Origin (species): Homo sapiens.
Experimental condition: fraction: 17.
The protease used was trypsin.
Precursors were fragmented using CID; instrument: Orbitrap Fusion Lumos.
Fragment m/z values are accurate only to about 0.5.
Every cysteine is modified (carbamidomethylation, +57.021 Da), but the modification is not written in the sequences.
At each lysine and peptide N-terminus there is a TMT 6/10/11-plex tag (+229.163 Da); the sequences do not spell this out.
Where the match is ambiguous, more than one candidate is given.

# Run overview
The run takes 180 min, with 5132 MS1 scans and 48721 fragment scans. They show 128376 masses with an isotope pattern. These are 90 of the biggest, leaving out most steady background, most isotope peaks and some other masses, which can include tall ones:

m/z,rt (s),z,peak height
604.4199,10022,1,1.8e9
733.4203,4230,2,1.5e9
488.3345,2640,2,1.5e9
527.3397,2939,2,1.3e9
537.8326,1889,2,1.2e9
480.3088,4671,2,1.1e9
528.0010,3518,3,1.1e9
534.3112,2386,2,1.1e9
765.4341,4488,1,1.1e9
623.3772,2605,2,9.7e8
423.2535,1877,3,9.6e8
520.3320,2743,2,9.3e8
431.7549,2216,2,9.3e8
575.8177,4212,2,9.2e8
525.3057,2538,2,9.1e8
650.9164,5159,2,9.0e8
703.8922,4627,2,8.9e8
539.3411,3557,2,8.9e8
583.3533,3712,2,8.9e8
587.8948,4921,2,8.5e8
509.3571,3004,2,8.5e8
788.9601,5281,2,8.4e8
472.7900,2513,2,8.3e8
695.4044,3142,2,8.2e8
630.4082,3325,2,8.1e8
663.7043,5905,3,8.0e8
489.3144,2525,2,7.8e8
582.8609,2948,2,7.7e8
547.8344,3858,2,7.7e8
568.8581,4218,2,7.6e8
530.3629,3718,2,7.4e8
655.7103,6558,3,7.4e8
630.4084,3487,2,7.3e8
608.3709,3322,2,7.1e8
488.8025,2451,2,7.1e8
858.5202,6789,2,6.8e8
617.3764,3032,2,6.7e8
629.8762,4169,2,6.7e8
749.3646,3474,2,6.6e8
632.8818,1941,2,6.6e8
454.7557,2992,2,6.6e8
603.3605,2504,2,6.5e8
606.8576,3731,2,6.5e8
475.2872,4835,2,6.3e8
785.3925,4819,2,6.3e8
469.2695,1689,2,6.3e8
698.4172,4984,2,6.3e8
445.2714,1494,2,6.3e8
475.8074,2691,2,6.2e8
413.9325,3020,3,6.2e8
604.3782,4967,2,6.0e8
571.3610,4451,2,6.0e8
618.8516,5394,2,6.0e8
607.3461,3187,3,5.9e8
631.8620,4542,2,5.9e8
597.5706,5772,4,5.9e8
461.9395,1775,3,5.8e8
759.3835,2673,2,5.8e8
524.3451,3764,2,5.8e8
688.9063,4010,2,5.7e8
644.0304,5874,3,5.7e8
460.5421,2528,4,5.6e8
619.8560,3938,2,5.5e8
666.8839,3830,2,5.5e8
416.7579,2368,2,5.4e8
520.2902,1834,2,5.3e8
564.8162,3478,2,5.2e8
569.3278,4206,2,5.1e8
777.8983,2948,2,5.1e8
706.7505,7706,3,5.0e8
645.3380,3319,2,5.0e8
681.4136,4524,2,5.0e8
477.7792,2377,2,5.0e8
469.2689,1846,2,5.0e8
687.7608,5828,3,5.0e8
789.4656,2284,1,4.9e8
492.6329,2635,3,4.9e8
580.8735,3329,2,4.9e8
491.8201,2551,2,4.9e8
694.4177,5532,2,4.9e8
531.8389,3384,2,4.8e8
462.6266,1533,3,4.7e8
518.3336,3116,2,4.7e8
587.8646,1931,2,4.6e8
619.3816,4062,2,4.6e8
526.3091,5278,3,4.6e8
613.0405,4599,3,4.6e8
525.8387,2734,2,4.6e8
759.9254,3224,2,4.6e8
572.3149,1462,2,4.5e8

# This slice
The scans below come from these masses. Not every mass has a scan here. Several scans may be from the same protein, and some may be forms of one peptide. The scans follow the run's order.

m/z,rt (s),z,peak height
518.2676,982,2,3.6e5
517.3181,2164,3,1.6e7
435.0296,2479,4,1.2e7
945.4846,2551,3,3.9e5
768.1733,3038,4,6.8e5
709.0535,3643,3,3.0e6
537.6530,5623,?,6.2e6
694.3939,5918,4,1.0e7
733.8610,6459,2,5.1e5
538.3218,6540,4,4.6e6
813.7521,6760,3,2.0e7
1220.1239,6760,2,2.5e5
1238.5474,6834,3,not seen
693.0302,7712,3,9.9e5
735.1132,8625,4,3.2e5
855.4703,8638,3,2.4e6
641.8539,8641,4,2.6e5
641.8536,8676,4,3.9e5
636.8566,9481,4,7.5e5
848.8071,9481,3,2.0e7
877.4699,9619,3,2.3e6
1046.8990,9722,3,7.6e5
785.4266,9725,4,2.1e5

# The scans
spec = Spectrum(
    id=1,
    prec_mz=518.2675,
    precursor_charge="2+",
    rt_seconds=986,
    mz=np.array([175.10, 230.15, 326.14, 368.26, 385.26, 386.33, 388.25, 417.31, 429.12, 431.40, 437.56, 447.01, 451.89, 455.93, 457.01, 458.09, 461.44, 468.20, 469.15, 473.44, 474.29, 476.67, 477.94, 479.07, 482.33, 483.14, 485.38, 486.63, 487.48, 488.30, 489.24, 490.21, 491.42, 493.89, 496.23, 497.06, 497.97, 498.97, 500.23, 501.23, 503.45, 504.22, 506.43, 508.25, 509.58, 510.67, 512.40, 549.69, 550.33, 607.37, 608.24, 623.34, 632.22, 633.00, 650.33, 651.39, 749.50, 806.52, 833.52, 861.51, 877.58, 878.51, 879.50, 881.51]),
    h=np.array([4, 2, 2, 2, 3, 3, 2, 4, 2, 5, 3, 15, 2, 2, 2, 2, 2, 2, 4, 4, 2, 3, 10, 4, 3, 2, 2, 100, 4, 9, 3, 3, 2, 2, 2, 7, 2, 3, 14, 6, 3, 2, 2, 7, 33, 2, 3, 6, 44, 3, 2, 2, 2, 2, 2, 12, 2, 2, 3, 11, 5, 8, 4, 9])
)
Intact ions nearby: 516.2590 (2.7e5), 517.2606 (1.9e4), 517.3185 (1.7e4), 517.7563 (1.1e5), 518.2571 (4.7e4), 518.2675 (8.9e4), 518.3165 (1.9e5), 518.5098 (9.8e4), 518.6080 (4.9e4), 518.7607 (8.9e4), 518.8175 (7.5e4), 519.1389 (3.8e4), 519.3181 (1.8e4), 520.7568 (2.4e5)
Annotated peaks: no ion series assigned
Proposed peptide: no confident match

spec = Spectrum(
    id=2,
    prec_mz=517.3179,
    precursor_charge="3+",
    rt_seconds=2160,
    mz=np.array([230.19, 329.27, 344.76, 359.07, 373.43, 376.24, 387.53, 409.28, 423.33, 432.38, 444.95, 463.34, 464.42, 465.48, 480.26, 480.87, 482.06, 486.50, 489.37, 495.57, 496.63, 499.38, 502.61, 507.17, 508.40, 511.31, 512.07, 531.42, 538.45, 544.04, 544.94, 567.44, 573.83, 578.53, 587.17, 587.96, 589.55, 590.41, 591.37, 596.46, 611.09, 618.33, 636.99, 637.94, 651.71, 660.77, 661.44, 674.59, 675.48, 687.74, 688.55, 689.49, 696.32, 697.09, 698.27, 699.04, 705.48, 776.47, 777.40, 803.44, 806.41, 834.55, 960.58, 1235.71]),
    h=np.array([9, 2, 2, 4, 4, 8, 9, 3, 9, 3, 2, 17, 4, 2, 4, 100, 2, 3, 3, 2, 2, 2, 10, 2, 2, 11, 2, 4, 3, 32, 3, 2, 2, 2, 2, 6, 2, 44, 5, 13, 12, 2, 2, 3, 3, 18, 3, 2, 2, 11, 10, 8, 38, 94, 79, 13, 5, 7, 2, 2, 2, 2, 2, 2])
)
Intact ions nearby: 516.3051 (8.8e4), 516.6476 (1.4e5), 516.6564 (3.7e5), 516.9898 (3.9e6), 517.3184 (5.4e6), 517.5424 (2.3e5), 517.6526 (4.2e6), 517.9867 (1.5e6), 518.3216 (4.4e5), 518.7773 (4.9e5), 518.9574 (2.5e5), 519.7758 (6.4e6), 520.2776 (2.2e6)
Annotated peaks: y1 +K (376.24); y2 +I (489.37); y3 +T (590.41); y4 +D (705.48); y5 +E (834.55); y6^2 +K (596.46); b3^2 +EKE (423.33); b4 +D (960.58); b4^2 (480.87); b5^2 +T (531.42); p-H2O^3 (511.31); y3 13C (591.37)
Proposed peptide: EKEDTIK (very strong)
From: Epidermal growth factor receptor substrate 15 (EPS15, P42566)

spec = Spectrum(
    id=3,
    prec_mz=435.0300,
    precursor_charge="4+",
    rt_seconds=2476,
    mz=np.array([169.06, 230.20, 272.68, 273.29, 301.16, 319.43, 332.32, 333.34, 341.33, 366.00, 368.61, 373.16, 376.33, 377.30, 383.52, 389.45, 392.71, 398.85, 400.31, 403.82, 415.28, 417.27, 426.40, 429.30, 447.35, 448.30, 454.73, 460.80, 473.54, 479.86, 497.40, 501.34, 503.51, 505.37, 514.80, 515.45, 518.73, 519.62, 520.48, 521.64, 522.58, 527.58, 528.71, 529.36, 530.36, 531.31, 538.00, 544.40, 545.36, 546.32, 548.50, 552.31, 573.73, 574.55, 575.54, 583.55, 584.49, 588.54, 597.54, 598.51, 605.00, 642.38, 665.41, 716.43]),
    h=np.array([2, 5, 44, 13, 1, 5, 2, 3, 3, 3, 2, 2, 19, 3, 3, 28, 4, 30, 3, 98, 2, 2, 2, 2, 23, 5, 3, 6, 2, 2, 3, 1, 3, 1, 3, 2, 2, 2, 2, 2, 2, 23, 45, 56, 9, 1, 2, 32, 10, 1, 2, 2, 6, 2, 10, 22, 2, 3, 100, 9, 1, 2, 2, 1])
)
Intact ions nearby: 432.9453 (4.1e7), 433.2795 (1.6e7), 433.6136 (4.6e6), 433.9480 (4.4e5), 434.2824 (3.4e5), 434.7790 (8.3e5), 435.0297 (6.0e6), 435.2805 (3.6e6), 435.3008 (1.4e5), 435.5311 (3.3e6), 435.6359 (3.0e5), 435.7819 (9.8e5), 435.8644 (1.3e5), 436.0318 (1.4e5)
Annotated peaks: y1 +K (376.33); y2 +A (447.35); y3 +P (544.40); y3^2 (272.68); y6^2 +GKH (548.50); y7^3 +L (403.82); b2 +AV (400.31); b3 +E (529.36); b6^2 +LGK (528.71); b7^2 +H (597.54); b7^3 (398.85); y2-H2O (429.30); a1 (273.29); y1 13C (377.30); y2 13C (448.30); b3 13C (530.36); y3 13C (545.36)
Proposed peptide: AVELGKHPAK (very strong)
From: Plastin-3 (PLS3, P13797)

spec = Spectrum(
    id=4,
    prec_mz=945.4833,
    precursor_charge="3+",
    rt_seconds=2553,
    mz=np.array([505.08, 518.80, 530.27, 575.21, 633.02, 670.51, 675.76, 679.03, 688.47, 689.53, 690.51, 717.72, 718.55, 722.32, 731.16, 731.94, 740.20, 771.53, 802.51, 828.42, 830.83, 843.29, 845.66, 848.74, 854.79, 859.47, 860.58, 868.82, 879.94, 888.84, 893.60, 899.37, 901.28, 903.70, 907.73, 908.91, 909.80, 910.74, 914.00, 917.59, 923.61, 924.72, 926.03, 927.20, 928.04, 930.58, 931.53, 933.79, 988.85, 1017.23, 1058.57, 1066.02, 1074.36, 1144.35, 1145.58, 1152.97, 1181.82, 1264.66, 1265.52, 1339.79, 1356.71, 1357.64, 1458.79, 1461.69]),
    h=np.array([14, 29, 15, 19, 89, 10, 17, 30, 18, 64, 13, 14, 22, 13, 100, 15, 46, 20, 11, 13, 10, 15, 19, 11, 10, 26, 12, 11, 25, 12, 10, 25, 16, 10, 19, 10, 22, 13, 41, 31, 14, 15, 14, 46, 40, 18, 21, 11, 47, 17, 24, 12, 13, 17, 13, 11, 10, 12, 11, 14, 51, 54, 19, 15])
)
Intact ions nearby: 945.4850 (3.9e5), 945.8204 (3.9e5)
Annotated peaks: y3 +GPK (530.27); y5 +SA (688.47); y6 +N (802.51); y7 +G (859.47); y8 +A (930.58); y10 +GA (1058.57); y11 +S (1145.58); y13 +PN (1356.71); y13^2 (679.03); b6 (828.42); b7 +A (899.37); b8^2 +H (518.80); b10 +LD (1264.66); b10^2 (633.02); b11^2 +I (689.53); b12^2 +T (740.20); b14^2 +PN (845.66); b15^2 +S (888.84); b16^2 +G (917.59); b18^2 +AA (988.85); b19^2 +G (1017.23); b20^2 +N (1074.36); b22^2 +SA (1152.97); b23^2 +G (1181.82); b15-H2O^2 (879.94); y7 13C (860.58); b10 13C (1265.52)
Proposed peptide: SHTSEGAHLDITPNSGAAGNSAGPK (very strong)
From: Protein NDRG1 (NDRG1, Q92597)

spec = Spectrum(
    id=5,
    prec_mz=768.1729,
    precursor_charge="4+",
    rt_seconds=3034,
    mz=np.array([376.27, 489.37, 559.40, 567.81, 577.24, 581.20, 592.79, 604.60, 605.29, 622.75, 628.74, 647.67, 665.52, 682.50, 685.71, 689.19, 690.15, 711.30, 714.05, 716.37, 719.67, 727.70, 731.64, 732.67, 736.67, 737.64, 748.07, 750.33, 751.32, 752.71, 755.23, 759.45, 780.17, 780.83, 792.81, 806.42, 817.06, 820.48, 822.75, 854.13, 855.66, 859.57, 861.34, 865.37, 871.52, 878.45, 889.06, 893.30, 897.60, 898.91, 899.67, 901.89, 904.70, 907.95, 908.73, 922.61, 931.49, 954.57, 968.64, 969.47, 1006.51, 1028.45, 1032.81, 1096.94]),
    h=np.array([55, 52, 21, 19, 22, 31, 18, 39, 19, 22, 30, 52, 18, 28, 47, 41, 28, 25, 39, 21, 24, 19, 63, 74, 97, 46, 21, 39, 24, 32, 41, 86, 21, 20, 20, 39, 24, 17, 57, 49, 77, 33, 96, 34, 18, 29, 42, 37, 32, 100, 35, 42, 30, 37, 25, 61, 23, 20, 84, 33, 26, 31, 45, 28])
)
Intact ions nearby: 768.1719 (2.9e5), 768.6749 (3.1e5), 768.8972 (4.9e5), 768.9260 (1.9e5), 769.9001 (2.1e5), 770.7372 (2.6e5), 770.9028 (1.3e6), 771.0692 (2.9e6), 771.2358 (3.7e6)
Annotated peaks: y1 +K (376.27); y2 +L (489.37); y4 +NQ (731.64); y5 +M[Oxidation] (878.45); y6 +Q (1006.51); b8^2 (577.24); b12^2 (711.30); b16^2 (904.70); b17^2 +Q (968.64); b18^2 +Q (1032.81); b19^2 +Q (1096.94); b11^2 or y9^2 (682.50); y13^2 or b15^2 (854.13)
Proposed peptide: GPVKPTGGPGGGGTQTQQQM[Oxidation]NQLK (strong)
From: Probable ATP-dependent RNA helicase DDX6 (DDX6, P26196)

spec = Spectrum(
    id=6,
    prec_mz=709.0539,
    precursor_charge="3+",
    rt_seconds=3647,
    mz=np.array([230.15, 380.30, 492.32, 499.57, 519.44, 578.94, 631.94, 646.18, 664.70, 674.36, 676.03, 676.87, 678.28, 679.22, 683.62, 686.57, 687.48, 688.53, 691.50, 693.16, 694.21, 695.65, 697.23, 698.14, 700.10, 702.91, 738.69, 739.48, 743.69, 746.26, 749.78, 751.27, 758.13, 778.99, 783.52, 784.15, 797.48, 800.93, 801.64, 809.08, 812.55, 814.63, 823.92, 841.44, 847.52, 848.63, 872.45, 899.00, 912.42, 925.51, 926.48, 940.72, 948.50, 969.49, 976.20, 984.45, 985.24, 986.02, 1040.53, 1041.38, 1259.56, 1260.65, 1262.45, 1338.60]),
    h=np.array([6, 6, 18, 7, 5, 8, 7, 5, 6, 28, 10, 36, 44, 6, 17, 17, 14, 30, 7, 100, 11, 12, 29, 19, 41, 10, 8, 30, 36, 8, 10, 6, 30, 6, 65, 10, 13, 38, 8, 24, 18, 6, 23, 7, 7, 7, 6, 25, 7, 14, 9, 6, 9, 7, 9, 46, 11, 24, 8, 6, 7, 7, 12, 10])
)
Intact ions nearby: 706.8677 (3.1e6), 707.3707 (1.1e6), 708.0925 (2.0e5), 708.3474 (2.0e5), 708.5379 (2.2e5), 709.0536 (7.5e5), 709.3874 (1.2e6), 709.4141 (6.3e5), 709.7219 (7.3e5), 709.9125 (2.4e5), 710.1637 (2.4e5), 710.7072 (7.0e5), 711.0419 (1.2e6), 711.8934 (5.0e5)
Annotated peaks: y8 (969.49); y9 +A (1040.53); y12 +PNS (1338.60); y13^2 +K (848.63); y14^2 +T (899.00); b7^2 (578.94); b9^2 +LE (700.10); b10^2 +S (743.69); b11^2 +C (823.92); b13^2 +SF (940.72); b14^2 +A (976.20); b11-H2O^2 (814.63); y9 13C (1041.38)
Proposed peptide: VTKPNSALESCSFAR (strong)
From: Ran GTPase-activating protein 1 (RANGAP1, P46060)

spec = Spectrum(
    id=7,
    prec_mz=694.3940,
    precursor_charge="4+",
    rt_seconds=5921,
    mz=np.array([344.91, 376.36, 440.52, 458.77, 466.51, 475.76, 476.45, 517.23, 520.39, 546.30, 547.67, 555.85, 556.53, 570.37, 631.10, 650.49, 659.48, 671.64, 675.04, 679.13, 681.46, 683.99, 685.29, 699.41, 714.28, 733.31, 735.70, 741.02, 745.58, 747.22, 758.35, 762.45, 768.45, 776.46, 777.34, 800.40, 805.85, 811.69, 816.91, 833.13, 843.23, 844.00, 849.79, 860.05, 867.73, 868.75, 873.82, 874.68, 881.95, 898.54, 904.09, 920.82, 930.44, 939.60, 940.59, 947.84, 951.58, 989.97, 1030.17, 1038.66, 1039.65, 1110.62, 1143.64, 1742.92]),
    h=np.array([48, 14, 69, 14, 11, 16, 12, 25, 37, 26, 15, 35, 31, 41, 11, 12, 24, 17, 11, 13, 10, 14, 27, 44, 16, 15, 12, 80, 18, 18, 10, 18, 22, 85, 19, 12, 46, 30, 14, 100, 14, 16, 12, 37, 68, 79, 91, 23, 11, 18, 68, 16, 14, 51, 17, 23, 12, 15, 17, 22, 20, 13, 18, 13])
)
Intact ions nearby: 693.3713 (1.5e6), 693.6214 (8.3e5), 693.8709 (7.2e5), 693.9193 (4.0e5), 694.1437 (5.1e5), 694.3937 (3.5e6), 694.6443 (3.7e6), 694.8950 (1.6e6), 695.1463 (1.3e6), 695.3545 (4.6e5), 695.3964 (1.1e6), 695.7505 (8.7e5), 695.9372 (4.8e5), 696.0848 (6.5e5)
Annotated peaks: y9^2 (631.10); y10^2 +G (659.48); y11^2 +Y (741.02); y12^2 +A (776.46); y13^2 +I (833.13); y14^2 +A (868.75); y15^2 +A (904.09); y16^2 +A (939.60); y17^2 +T (989.97); y18^2 +P (1038.66); y21^3 +INE (811.69); b3 +IIN (570.37); b4 +E (699.41); b8^2 (520.39); b9 +A (1110.62); b15 (1742.92); b21^3 (867.73); b4-H2O (681.46); b7-NH3 (951.58); y13^3 or b9^2 (555.85); y5-NH3 or b13^2 (758.35)
Proposed peptide: IINEPTAAAIAYGLDRTGKGER (very strong)
From: Heat shock 70 kDa protein 1A (HSPA1A, P0DMV8)

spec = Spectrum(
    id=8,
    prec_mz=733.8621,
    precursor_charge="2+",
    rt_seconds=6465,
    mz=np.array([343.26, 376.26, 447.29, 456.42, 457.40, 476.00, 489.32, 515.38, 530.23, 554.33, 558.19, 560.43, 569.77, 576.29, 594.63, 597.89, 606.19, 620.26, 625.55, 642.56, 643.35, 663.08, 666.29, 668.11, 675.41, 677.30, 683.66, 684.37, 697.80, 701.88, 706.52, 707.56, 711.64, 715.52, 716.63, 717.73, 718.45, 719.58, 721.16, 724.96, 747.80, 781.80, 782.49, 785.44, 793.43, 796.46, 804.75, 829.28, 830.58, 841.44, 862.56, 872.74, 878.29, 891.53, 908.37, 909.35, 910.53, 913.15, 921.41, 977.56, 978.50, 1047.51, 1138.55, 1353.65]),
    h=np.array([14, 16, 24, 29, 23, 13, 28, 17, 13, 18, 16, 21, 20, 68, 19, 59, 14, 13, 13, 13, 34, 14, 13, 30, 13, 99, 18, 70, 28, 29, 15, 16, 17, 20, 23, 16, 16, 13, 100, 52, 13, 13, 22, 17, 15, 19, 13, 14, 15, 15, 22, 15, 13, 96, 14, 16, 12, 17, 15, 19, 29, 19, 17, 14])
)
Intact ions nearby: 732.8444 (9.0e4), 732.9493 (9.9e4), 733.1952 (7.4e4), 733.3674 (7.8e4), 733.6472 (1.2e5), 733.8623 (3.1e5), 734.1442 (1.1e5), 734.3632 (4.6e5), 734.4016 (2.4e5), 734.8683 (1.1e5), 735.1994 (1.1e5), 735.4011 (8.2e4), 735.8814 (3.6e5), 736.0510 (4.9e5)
Annotated peaks: y3 +CFY (489.32); y4 +S (576.29); y6 +GY (796.46); y7 +L (909.35); b1 +I (343.26); b6 (891.53); b7 +S (978.50); b8 +C (1138.55); y4-H2O or b3 (558.19); p-H2O^2 (724.96)
Proposed peptide: ISQLGYSCFY (very strong)
From: Probable ATP-dependent RNA helicase DDX6 (DDX6, P26196)

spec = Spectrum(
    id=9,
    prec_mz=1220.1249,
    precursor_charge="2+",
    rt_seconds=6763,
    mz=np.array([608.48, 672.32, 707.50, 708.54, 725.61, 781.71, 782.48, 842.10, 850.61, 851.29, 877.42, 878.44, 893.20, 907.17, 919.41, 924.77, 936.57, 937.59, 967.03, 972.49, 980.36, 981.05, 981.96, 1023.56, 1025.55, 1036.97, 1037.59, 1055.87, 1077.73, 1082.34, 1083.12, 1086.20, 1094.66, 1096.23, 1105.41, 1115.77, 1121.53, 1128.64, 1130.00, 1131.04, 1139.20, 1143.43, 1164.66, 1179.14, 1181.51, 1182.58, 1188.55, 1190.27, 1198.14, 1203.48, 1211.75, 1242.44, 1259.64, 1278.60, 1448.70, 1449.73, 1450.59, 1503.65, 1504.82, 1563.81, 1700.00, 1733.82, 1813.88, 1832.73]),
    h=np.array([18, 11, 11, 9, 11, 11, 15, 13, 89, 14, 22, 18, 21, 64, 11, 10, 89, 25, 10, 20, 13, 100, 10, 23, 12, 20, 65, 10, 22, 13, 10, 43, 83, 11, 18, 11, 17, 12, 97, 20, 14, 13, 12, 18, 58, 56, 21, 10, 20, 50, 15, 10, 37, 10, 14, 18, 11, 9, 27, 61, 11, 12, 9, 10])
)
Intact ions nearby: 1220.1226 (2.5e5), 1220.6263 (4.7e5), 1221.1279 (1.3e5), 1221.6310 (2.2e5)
Annotated peaks: y7 (877.42); y13 (1503.65); b3 +QHI (608.48); b4 +V (707.50); b6 +ND (936.57); b8 +MN (1181.51); b9 +P (1278.60); b11 +GN (1449.73); b11^2 (725.61); b13 +LH (1700.00); b13^2 (850.61); b14^2 +L (907.17); y8-H2O (972.49); y16-H2O (1813.88); b6-NH3 (919.41); b8-NH3 (1164.66); b6 13C (937.59); b11 13C (1450.59)
Proposed peptide: QHIVNDMNPGNLHLFINAY (very strong)
From: Protein NDRG1 (NDRG1, Q92597)

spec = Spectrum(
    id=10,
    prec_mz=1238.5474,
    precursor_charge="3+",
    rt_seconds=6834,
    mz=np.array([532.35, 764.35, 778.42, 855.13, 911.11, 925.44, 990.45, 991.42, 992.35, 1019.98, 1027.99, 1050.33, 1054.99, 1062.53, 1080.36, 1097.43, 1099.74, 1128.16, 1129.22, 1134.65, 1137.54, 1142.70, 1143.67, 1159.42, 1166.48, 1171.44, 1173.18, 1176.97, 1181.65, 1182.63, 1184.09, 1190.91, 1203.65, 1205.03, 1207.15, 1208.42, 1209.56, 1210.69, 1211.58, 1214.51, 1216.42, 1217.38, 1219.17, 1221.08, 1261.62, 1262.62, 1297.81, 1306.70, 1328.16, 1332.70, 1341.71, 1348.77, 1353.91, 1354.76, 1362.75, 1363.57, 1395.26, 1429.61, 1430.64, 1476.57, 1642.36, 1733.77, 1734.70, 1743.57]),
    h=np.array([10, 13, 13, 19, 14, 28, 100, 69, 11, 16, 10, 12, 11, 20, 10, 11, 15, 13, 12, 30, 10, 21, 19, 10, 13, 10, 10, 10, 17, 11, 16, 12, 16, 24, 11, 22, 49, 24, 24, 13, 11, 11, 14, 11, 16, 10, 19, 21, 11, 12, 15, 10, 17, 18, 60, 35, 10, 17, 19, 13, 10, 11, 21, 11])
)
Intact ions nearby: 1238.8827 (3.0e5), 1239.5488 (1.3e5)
Annotated peaks: y7 (764.35); y9 +PE (990.45); y12 +GTL (1261.62); y13 +A (1332.70); y14 +P (1429.61); y17 +GCS (1733.77); y25^2 (1395.26); b5 (778.42); b6 +F (925.44); b7 +H (1062.53); b8 +F (1209.56); b9 +P (1306.70); b13^2 (911.11); b16^2 +CGC (1099.74); b22^2 (1362.75); y9 13C (991.42); b8 13C (1210.69); y12 13C (1262.62); y14 13C (1430.64)
Proposed peptide: CAPGYFHFPLCQLCGCSPAGTLPEGCDEAGR (strong)
From: Laminin subunit alpha-5 (LAMA5, O15230)

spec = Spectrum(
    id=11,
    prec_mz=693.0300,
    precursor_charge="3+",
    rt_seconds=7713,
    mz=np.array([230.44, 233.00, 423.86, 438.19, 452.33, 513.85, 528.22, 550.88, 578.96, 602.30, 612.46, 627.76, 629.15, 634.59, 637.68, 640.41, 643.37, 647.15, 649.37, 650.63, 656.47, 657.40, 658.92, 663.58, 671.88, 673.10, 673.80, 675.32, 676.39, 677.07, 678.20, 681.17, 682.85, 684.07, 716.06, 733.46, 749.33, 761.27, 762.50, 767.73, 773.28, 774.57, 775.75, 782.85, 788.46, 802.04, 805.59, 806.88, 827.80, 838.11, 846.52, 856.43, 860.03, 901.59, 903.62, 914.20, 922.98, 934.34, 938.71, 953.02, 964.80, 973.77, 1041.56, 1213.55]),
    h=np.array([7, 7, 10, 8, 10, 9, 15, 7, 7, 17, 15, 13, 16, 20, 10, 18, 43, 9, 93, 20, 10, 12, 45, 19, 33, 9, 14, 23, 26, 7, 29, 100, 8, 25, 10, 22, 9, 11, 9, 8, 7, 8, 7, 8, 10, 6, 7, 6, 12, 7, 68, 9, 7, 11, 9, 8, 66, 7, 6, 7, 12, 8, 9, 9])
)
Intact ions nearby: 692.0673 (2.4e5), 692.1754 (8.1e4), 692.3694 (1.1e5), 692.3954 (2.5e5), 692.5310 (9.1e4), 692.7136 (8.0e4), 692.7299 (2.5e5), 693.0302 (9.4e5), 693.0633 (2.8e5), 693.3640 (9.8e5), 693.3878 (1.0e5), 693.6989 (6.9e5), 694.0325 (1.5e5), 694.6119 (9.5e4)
Annotated peaks: y2 +TL (233.00); y6 (647.15); y7 +N (761.27); b4 (676.39); b5 +G (733.46); b6 +I (846.52); b7 +G (903.62); b10^2 +GQD (602.30); b11^2 +L (658.92); b12^2 +N (716.06); b13^2 +D (773.28); b14^2 +G (802.04); b16^2 +NQ (922.98); b17^2 +T (973.77); y8-H2O (856.43); y11-H2O^2 (578.96); b16-H2O^2 (914.20)
Proposed peptide: FSLVGIGGQDLNDGNQTL (strong)
From: Plastin-3 (PLS3, P13797)

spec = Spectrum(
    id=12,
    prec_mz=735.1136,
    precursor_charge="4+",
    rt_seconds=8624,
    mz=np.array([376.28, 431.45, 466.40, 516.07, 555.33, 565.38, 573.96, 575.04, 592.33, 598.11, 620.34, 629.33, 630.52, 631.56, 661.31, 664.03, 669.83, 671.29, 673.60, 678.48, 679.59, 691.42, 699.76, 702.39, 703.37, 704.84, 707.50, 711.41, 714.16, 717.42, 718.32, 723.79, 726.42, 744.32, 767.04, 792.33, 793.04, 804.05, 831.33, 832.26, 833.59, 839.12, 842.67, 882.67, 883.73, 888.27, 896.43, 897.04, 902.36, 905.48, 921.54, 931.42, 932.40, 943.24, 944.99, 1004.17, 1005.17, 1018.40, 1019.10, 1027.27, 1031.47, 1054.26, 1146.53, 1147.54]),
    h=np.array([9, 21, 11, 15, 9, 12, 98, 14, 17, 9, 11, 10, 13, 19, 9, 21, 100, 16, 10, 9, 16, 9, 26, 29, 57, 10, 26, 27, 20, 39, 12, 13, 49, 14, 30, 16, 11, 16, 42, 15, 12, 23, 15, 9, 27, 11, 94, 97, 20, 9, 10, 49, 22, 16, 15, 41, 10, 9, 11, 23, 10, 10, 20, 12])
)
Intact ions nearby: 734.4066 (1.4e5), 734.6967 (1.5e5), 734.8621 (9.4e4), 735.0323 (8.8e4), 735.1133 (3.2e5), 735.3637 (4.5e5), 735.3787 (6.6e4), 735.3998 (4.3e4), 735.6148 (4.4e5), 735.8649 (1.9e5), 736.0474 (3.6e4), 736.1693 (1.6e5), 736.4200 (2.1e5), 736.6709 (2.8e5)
Annotated peaks: y4 (629.33); y5 +D (744.32); y6 +S (831.33); y7 +A (902.36); y9 +PF (1146.53); y9^2 (573.96); y12^2 +GSD (703.37); y15^2 +PFK (1004.17); y15^3 (669.83); b3 +IDP (555.33); b4 +F (702.39); b7 +GGD (931.42); b10^2 +PFK (767.04); b12^2 +GS (839.12); b13^2 +D (896.43); b14^2 +P (944.99); b16^2 +FA (1054.26); y8-H2O (1031.47); y6 13C (832.26); b7 13C (932.40); y9 13C (1147.54)
Proposed peptide: IDPFGGDPFKGSDPFASDCFFR (very strong)
From: Epidermal growth factor receptor substrate 15 (EPS15, P42566)

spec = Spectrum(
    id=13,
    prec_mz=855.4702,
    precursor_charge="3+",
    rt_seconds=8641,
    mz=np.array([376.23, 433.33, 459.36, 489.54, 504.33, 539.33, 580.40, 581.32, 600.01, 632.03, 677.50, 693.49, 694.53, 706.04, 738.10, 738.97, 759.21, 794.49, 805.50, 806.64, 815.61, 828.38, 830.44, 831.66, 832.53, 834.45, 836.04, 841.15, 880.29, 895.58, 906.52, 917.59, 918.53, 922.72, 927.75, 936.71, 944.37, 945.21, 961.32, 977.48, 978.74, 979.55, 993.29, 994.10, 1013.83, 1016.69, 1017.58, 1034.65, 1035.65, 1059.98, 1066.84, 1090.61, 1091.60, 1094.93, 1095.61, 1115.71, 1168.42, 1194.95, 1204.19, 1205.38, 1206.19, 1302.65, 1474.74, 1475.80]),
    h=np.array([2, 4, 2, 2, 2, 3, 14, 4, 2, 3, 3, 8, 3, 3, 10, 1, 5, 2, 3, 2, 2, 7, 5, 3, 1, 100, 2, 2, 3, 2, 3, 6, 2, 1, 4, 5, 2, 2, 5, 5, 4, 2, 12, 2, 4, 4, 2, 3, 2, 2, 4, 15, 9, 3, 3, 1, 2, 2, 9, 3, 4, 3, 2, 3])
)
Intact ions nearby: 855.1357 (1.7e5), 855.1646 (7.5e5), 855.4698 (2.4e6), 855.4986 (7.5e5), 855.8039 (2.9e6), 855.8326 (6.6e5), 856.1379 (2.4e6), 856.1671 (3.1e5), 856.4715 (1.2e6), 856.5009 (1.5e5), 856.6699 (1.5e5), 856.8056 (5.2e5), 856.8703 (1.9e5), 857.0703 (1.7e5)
Annotated peaks: y1 +K (376.23); y2 +G (433.33); y3 +F (580.40); y4 +L (693.49); y5 +H (830.44); y6 +S (917.59); y7 +V (1016.69); y8 +V (1115.71); y9^2 +M[Oxidation] (632.03); y11 +PD (1474.74); y11^2 (738.10); b4 (677.50); b6 +TQ (906.52); b7 +A (977.48); b8 +L (1090.61); b10 +PD (1302.65); b15^2 (936.71); b16^2 +L (993.29); y3 13C (581.32); y4 13C (694.53); y6 13C (918.53); y7 13C (1017.58); b8 13C (1091.60)
Proposed peptide: ISGW[Trp->Kynurenin]TQALPDM[Oxidation]VVSHLFGK (strong)
From: Protein NDRG1 (NDRG1, Q92597)

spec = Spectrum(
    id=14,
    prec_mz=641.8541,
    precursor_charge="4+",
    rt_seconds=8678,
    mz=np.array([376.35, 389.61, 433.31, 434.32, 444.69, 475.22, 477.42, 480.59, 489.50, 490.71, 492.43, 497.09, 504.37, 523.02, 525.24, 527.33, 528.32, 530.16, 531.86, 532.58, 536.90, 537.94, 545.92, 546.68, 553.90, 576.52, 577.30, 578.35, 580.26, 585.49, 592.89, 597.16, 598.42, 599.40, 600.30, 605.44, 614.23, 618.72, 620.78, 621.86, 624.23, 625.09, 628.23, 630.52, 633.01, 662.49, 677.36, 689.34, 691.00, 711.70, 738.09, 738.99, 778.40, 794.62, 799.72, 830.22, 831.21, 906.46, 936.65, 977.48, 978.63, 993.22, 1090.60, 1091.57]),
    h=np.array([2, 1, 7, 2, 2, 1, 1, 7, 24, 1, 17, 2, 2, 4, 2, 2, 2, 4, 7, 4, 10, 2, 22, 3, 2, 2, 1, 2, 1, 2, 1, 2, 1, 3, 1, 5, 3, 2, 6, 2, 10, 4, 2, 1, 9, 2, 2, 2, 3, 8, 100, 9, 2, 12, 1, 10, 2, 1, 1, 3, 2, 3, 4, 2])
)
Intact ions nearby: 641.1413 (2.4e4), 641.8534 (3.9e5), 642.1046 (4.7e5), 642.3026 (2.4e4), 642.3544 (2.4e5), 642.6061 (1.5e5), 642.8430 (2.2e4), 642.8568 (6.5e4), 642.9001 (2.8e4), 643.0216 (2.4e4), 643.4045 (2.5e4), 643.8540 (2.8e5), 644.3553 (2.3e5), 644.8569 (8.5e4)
Same neutral mass as scan 13, in a different charge state. The peaks in common include that scan's b7, b8, b16^2, y1, y2 and y11^2.
Annotated peaks: y1 +K (376.35); y2 +G (433.31); y10^2 (689.34); y11^2 +P (738.09); y11^3 (492.43); y12^2 +L (794.62); y12^3 (530.16); y13^2 +A (830.22); b7 (977.48); b7^2 (489.50); b8 +L (1090.60); b8^2 (545.92); b16^2 (993.22); y15-H2O^3 (624.23); y2 13C (434.32); b7 13C (978.63); b8 13C (1091.57)
Proposed peptide: ISGW[Trp->Kynurenin]TQALPDM[Oxidation]VVSHLFGK (moderate)
From: Protein NDRG1 (NDRG1, Q92597), if the peptide is right

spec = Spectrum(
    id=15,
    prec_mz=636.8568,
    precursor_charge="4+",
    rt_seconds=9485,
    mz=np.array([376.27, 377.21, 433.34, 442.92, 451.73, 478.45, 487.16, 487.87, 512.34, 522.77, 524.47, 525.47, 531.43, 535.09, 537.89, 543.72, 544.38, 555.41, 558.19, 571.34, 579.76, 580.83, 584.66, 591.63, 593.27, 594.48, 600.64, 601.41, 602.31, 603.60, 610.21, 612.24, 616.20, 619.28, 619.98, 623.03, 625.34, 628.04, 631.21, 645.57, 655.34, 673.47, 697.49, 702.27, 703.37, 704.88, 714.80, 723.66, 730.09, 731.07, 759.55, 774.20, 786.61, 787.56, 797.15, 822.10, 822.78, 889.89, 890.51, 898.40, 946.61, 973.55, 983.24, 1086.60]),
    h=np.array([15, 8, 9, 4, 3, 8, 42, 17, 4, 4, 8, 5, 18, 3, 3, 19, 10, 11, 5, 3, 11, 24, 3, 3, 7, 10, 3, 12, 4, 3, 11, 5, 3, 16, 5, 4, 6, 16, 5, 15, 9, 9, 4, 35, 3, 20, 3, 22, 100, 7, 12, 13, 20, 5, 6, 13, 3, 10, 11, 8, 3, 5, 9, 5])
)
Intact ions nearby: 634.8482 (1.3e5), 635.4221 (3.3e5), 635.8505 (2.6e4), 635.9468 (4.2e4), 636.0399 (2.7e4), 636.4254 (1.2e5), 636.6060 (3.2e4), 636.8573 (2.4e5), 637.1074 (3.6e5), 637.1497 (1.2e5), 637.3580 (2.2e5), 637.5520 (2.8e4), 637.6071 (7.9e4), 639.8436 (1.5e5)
Against scan 13, this peptide measures about 19.99 Da lighter. Recurring here: scan 13's y1 and y2. Moved by the same mass, divided by the ion's charge: scan 13's b16^2 to 983.24.
Annotated peaks: y1 +K (376.27); y2 +G (433.34); y11^2 (730.09); y12^2 +L (786.61); y13^2 +A (822.10); b4 (673.47); b5 +T (774.20); b7 +QA (973.55); b8 +L (1086.60); b16^2 (983.24); b4-H2O (655.34); b3 or y11^3 (487.16)
Proposed peptide: ISGWTQALPDMVVSHLFGK (very strong)
From: Protein NDRG1 (NDRG1, Q92597)

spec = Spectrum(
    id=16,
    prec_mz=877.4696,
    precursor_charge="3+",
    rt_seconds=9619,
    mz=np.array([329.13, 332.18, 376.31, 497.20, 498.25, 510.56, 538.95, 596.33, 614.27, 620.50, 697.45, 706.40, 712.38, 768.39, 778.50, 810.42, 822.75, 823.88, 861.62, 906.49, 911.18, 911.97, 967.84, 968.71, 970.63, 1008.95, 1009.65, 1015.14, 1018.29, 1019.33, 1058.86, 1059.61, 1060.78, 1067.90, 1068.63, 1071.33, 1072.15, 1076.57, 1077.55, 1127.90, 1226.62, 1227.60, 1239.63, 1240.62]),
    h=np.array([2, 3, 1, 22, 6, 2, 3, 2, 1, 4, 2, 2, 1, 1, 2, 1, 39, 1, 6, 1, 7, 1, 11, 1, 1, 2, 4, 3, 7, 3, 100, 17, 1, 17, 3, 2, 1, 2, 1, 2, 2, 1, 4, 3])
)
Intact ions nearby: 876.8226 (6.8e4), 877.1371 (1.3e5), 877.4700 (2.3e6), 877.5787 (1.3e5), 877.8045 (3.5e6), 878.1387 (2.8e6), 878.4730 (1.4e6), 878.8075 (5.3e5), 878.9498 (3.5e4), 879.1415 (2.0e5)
Annotated peaks: y4 (497.20); b9 (1239.63); b9^2 (620.50); b14^2 (861.62); b15^2 +V (911.18); b16^2 +I (967.84); b17^2 +T (1018.29); b18^2 +V (1067.90); b21^3 +PAY (822.75); b17-H2O^2 (1008.95); b18-H2O^2 (1058.86); y4 13C (498.25); b9 13C (1240.62)
Proposed peptide: EIAEAYLGYPVTNAVITVPAYF (strong)
From: Heat shock 70 kDa protein 1A (HSPA1A, P0DMV8)

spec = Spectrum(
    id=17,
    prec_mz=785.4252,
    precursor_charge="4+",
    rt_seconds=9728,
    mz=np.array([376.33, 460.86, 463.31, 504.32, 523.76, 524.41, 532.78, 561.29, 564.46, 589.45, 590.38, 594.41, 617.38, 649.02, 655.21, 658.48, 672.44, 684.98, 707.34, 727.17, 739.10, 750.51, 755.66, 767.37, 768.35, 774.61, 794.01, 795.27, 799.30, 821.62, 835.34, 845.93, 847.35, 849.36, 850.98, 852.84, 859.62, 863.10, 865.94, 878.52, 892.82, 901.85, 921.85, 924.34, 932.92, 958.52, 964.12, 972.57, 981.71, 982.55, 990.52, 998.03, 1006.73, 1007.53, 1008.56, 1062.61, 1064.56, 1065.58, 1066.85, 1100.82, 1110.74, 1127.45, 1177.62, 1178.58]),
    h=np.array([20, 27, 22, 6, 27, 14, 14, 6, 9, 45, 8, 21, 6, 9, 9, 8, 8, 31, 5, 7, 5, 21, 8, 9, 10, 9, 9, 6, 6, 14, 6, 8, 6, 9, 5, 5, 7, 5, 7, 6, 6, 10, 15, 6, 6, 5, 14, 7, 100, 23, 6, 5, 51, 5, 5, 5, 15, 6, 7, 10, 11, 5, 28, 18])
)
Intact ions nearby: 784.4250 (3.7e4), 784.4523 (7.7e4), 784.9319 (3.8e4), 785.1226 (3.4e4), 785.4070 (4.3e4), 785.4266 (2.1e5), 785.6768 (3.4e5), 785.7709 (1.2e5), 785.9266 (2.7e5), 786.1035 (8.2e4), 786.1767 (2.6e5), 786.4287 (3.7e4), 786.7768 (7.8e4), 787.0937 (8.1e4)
Annotated peaks: y1 +K (376.33); y2 +S (463.31); y3 +M (594.41); y4 +L (707.34); y15^2 (981.71); y17^2 +GL (1066.85); b4 (658.48); b8 (1064.56); b8^2 (532.78); b9 +L (1177.62); b9^2 (589.45); b14^2 (850.98); y15-H2O^2 (972.57); b7-NH3 (990.52); b8 13C (1065.58); b9 13C (1178.58)
Proposed peptide: NTNVYVSGLPPDITVDEFIQLMSK (strong)
From: 17S U2 SnRNP complex component HTATSF1 (HTATSF1, O43719)

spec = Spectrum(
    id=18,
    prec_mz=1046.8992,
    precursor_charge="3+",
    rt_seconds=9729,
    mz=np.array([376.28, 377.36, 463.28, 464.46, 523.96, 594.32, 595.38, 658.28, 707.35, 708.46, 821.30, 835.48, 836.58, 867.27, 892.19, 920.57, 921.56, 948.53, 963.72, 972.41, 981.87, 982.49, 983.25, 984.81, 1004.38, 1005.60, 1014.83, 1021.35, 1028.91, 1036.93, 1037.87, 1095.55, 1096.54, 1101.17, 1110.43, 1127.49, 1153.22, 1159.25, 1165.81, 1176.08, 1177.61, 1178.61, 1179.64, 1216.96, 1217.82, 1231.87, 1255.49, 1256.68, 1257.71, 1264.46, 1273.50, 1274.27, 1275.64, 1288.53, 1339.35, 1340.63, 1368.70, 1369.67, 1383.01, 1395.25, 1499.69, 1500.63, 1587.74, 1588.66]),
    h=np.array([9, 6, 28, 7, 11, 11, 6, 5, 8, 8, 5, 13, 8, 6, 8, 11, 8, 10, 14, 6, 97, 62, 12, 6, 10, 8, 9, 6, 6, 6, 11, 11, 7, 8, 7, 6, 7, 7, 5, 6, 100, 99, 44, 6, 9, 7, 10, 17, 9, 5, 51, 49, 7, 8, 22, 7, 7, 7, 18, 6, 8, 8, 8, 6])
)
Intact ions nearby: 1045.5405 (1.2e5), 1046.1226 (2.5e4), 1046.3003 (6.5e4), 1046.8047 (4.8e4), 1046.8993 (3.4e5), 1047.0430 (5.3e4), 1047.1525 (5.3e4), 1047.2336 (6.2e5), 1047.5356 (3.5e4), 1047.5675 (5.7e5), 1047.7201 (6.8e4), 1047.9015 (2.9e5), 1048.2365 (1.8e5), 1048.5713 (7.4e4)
The same neutral mass as scan 17, at another charge and at about the same time. Shared peaks include that scan's b4, b9, y1, y2, y3, y4 and y15^2.
Annotated peaks: y1 +K (376.28); y2 +S (463.28); y3 +M (594.32); y4 +L (707.35); y5 +Q (835.48); y6 +I (948.53); y7 +F (1095.55); y15^2 (981.87); y16^2 +L (1037.87); b4 (658.28); b5 +Y (821.30); b6 +V (920.57); b9 +SGL (1177.61); b21^2 (1273.50); y18-H2O^2 (1101.17); b10-H2O (1256.68); y2 13C (464.46); y5 13C (836.58); b6 13C (921.56); y7 13C (1096.54); b10-H2O 13C (1257.71)
Proposed peptide: NTNVYVSGLPPDITVDEFIQLMSK (very strong)
From: 17S U2 SnRNP complex component HTATSF1 (HTATSF1, O43719)

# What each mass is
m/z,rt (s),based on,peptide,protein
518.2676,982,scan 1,unlabelled,-
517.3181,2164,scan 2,EKEDTIK,EPS15
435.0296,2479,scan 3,AVELGKHPAK,PLS3
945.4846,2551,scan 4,SHTSEGAHLDITPNSGAAGNSAGPK,NDRG1
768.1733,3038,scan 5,GPVKPTGGPGGGGTQTQQQM[Oxidation]NQLK,DDX6
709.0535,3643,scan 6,VTKPNSALESCSFAR,RANGAP1
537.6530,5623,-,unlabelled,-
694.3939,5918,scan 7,IINEPTAAAIAYGLDRTGKGER,HSPA1A
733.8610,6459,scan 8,ISQLGYSCFY,DDX6
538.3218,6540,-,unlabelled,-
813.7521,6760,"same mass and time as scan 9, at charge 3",QHIVNDMNPGNLHLFINAY,NDRG1
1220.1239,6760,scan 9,QHIVNDMNPGNLHLFINAY,NDRG1
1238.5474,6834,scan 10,CAPGYFHFPLCQLCGCSPAGTLPEGCDEAGR,LAMA5
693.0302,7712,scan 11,FSLVGIGGQDLNDGNQTL,PLS3
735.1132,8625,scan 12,IDPFGGDPFKGSDPFASDCFFR,EPS15
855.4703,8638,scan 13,ISGW[Trp->Kynurenin]TQALPDM[Oxidation]VVSHLFGK,NDRG1
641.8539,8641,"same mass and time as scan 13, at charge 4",ISGW[Trp->Kynurenin]TQALPDM[Oxidation]VVSHLFGK,NDRG1
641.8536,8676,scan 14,ISGW[Trp->Kynurenin]TQALPDM[Oxidation]VVSHLFGK (uncertain),"NDRG1, if the peptide is right"
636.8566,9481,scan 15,ISGWTQALPDMVVSHLFGK,NDRG1
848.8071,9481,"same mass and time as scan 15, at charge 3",ISGWTQALPDMVVSHLFGK,NDRG1
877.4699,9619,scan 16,EIAEAYLGYPVTNAVITVPAYF,HSPA1A
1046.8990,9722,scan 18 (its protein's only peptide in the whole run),NTNVYVSGLPPDITVDEFIQLMSK,HTATSF1 (rests on one peptide)
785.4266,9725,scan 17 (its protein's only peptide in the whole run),NTNVYVSGLPPDITVDEFIQLMSK,HTATSF1 (rests on one peptide)

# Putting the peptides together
- Scans 2 and 12: 2 peptides of Epidermal growth factor receptor substrate 15 (EPS15, P42566). These scans cover residues 358-364 and 639-660 of its 896 residues.
- Scans 3 and 11: 2 peptides of Plastin-3 (PLS3, P13797). These scans cover residues 466-493 of its 630 residues.
- Scans 4, 9, 13 and 15: 3 peptides of Protein NDRG1 (NDRG1, Q92597). These scans cover residues 180-198, 213-231 and 364-388 of its 394 residues. Scan 14 may belong here too.
- Scans 5 and 8: 2 peptides of Probable ATP-dependent RNA helicase DDX6 (DDX6, P26196). These scans cover residues 23-46 and 354-363 of its 483 residues.
- Scans 7 and 16: 2 peptides of Heat shock 70 kDa protein 1A (HSPA1A, P0DMV8). These scans cover residues 129-150 and 172-193 of its 641 residues.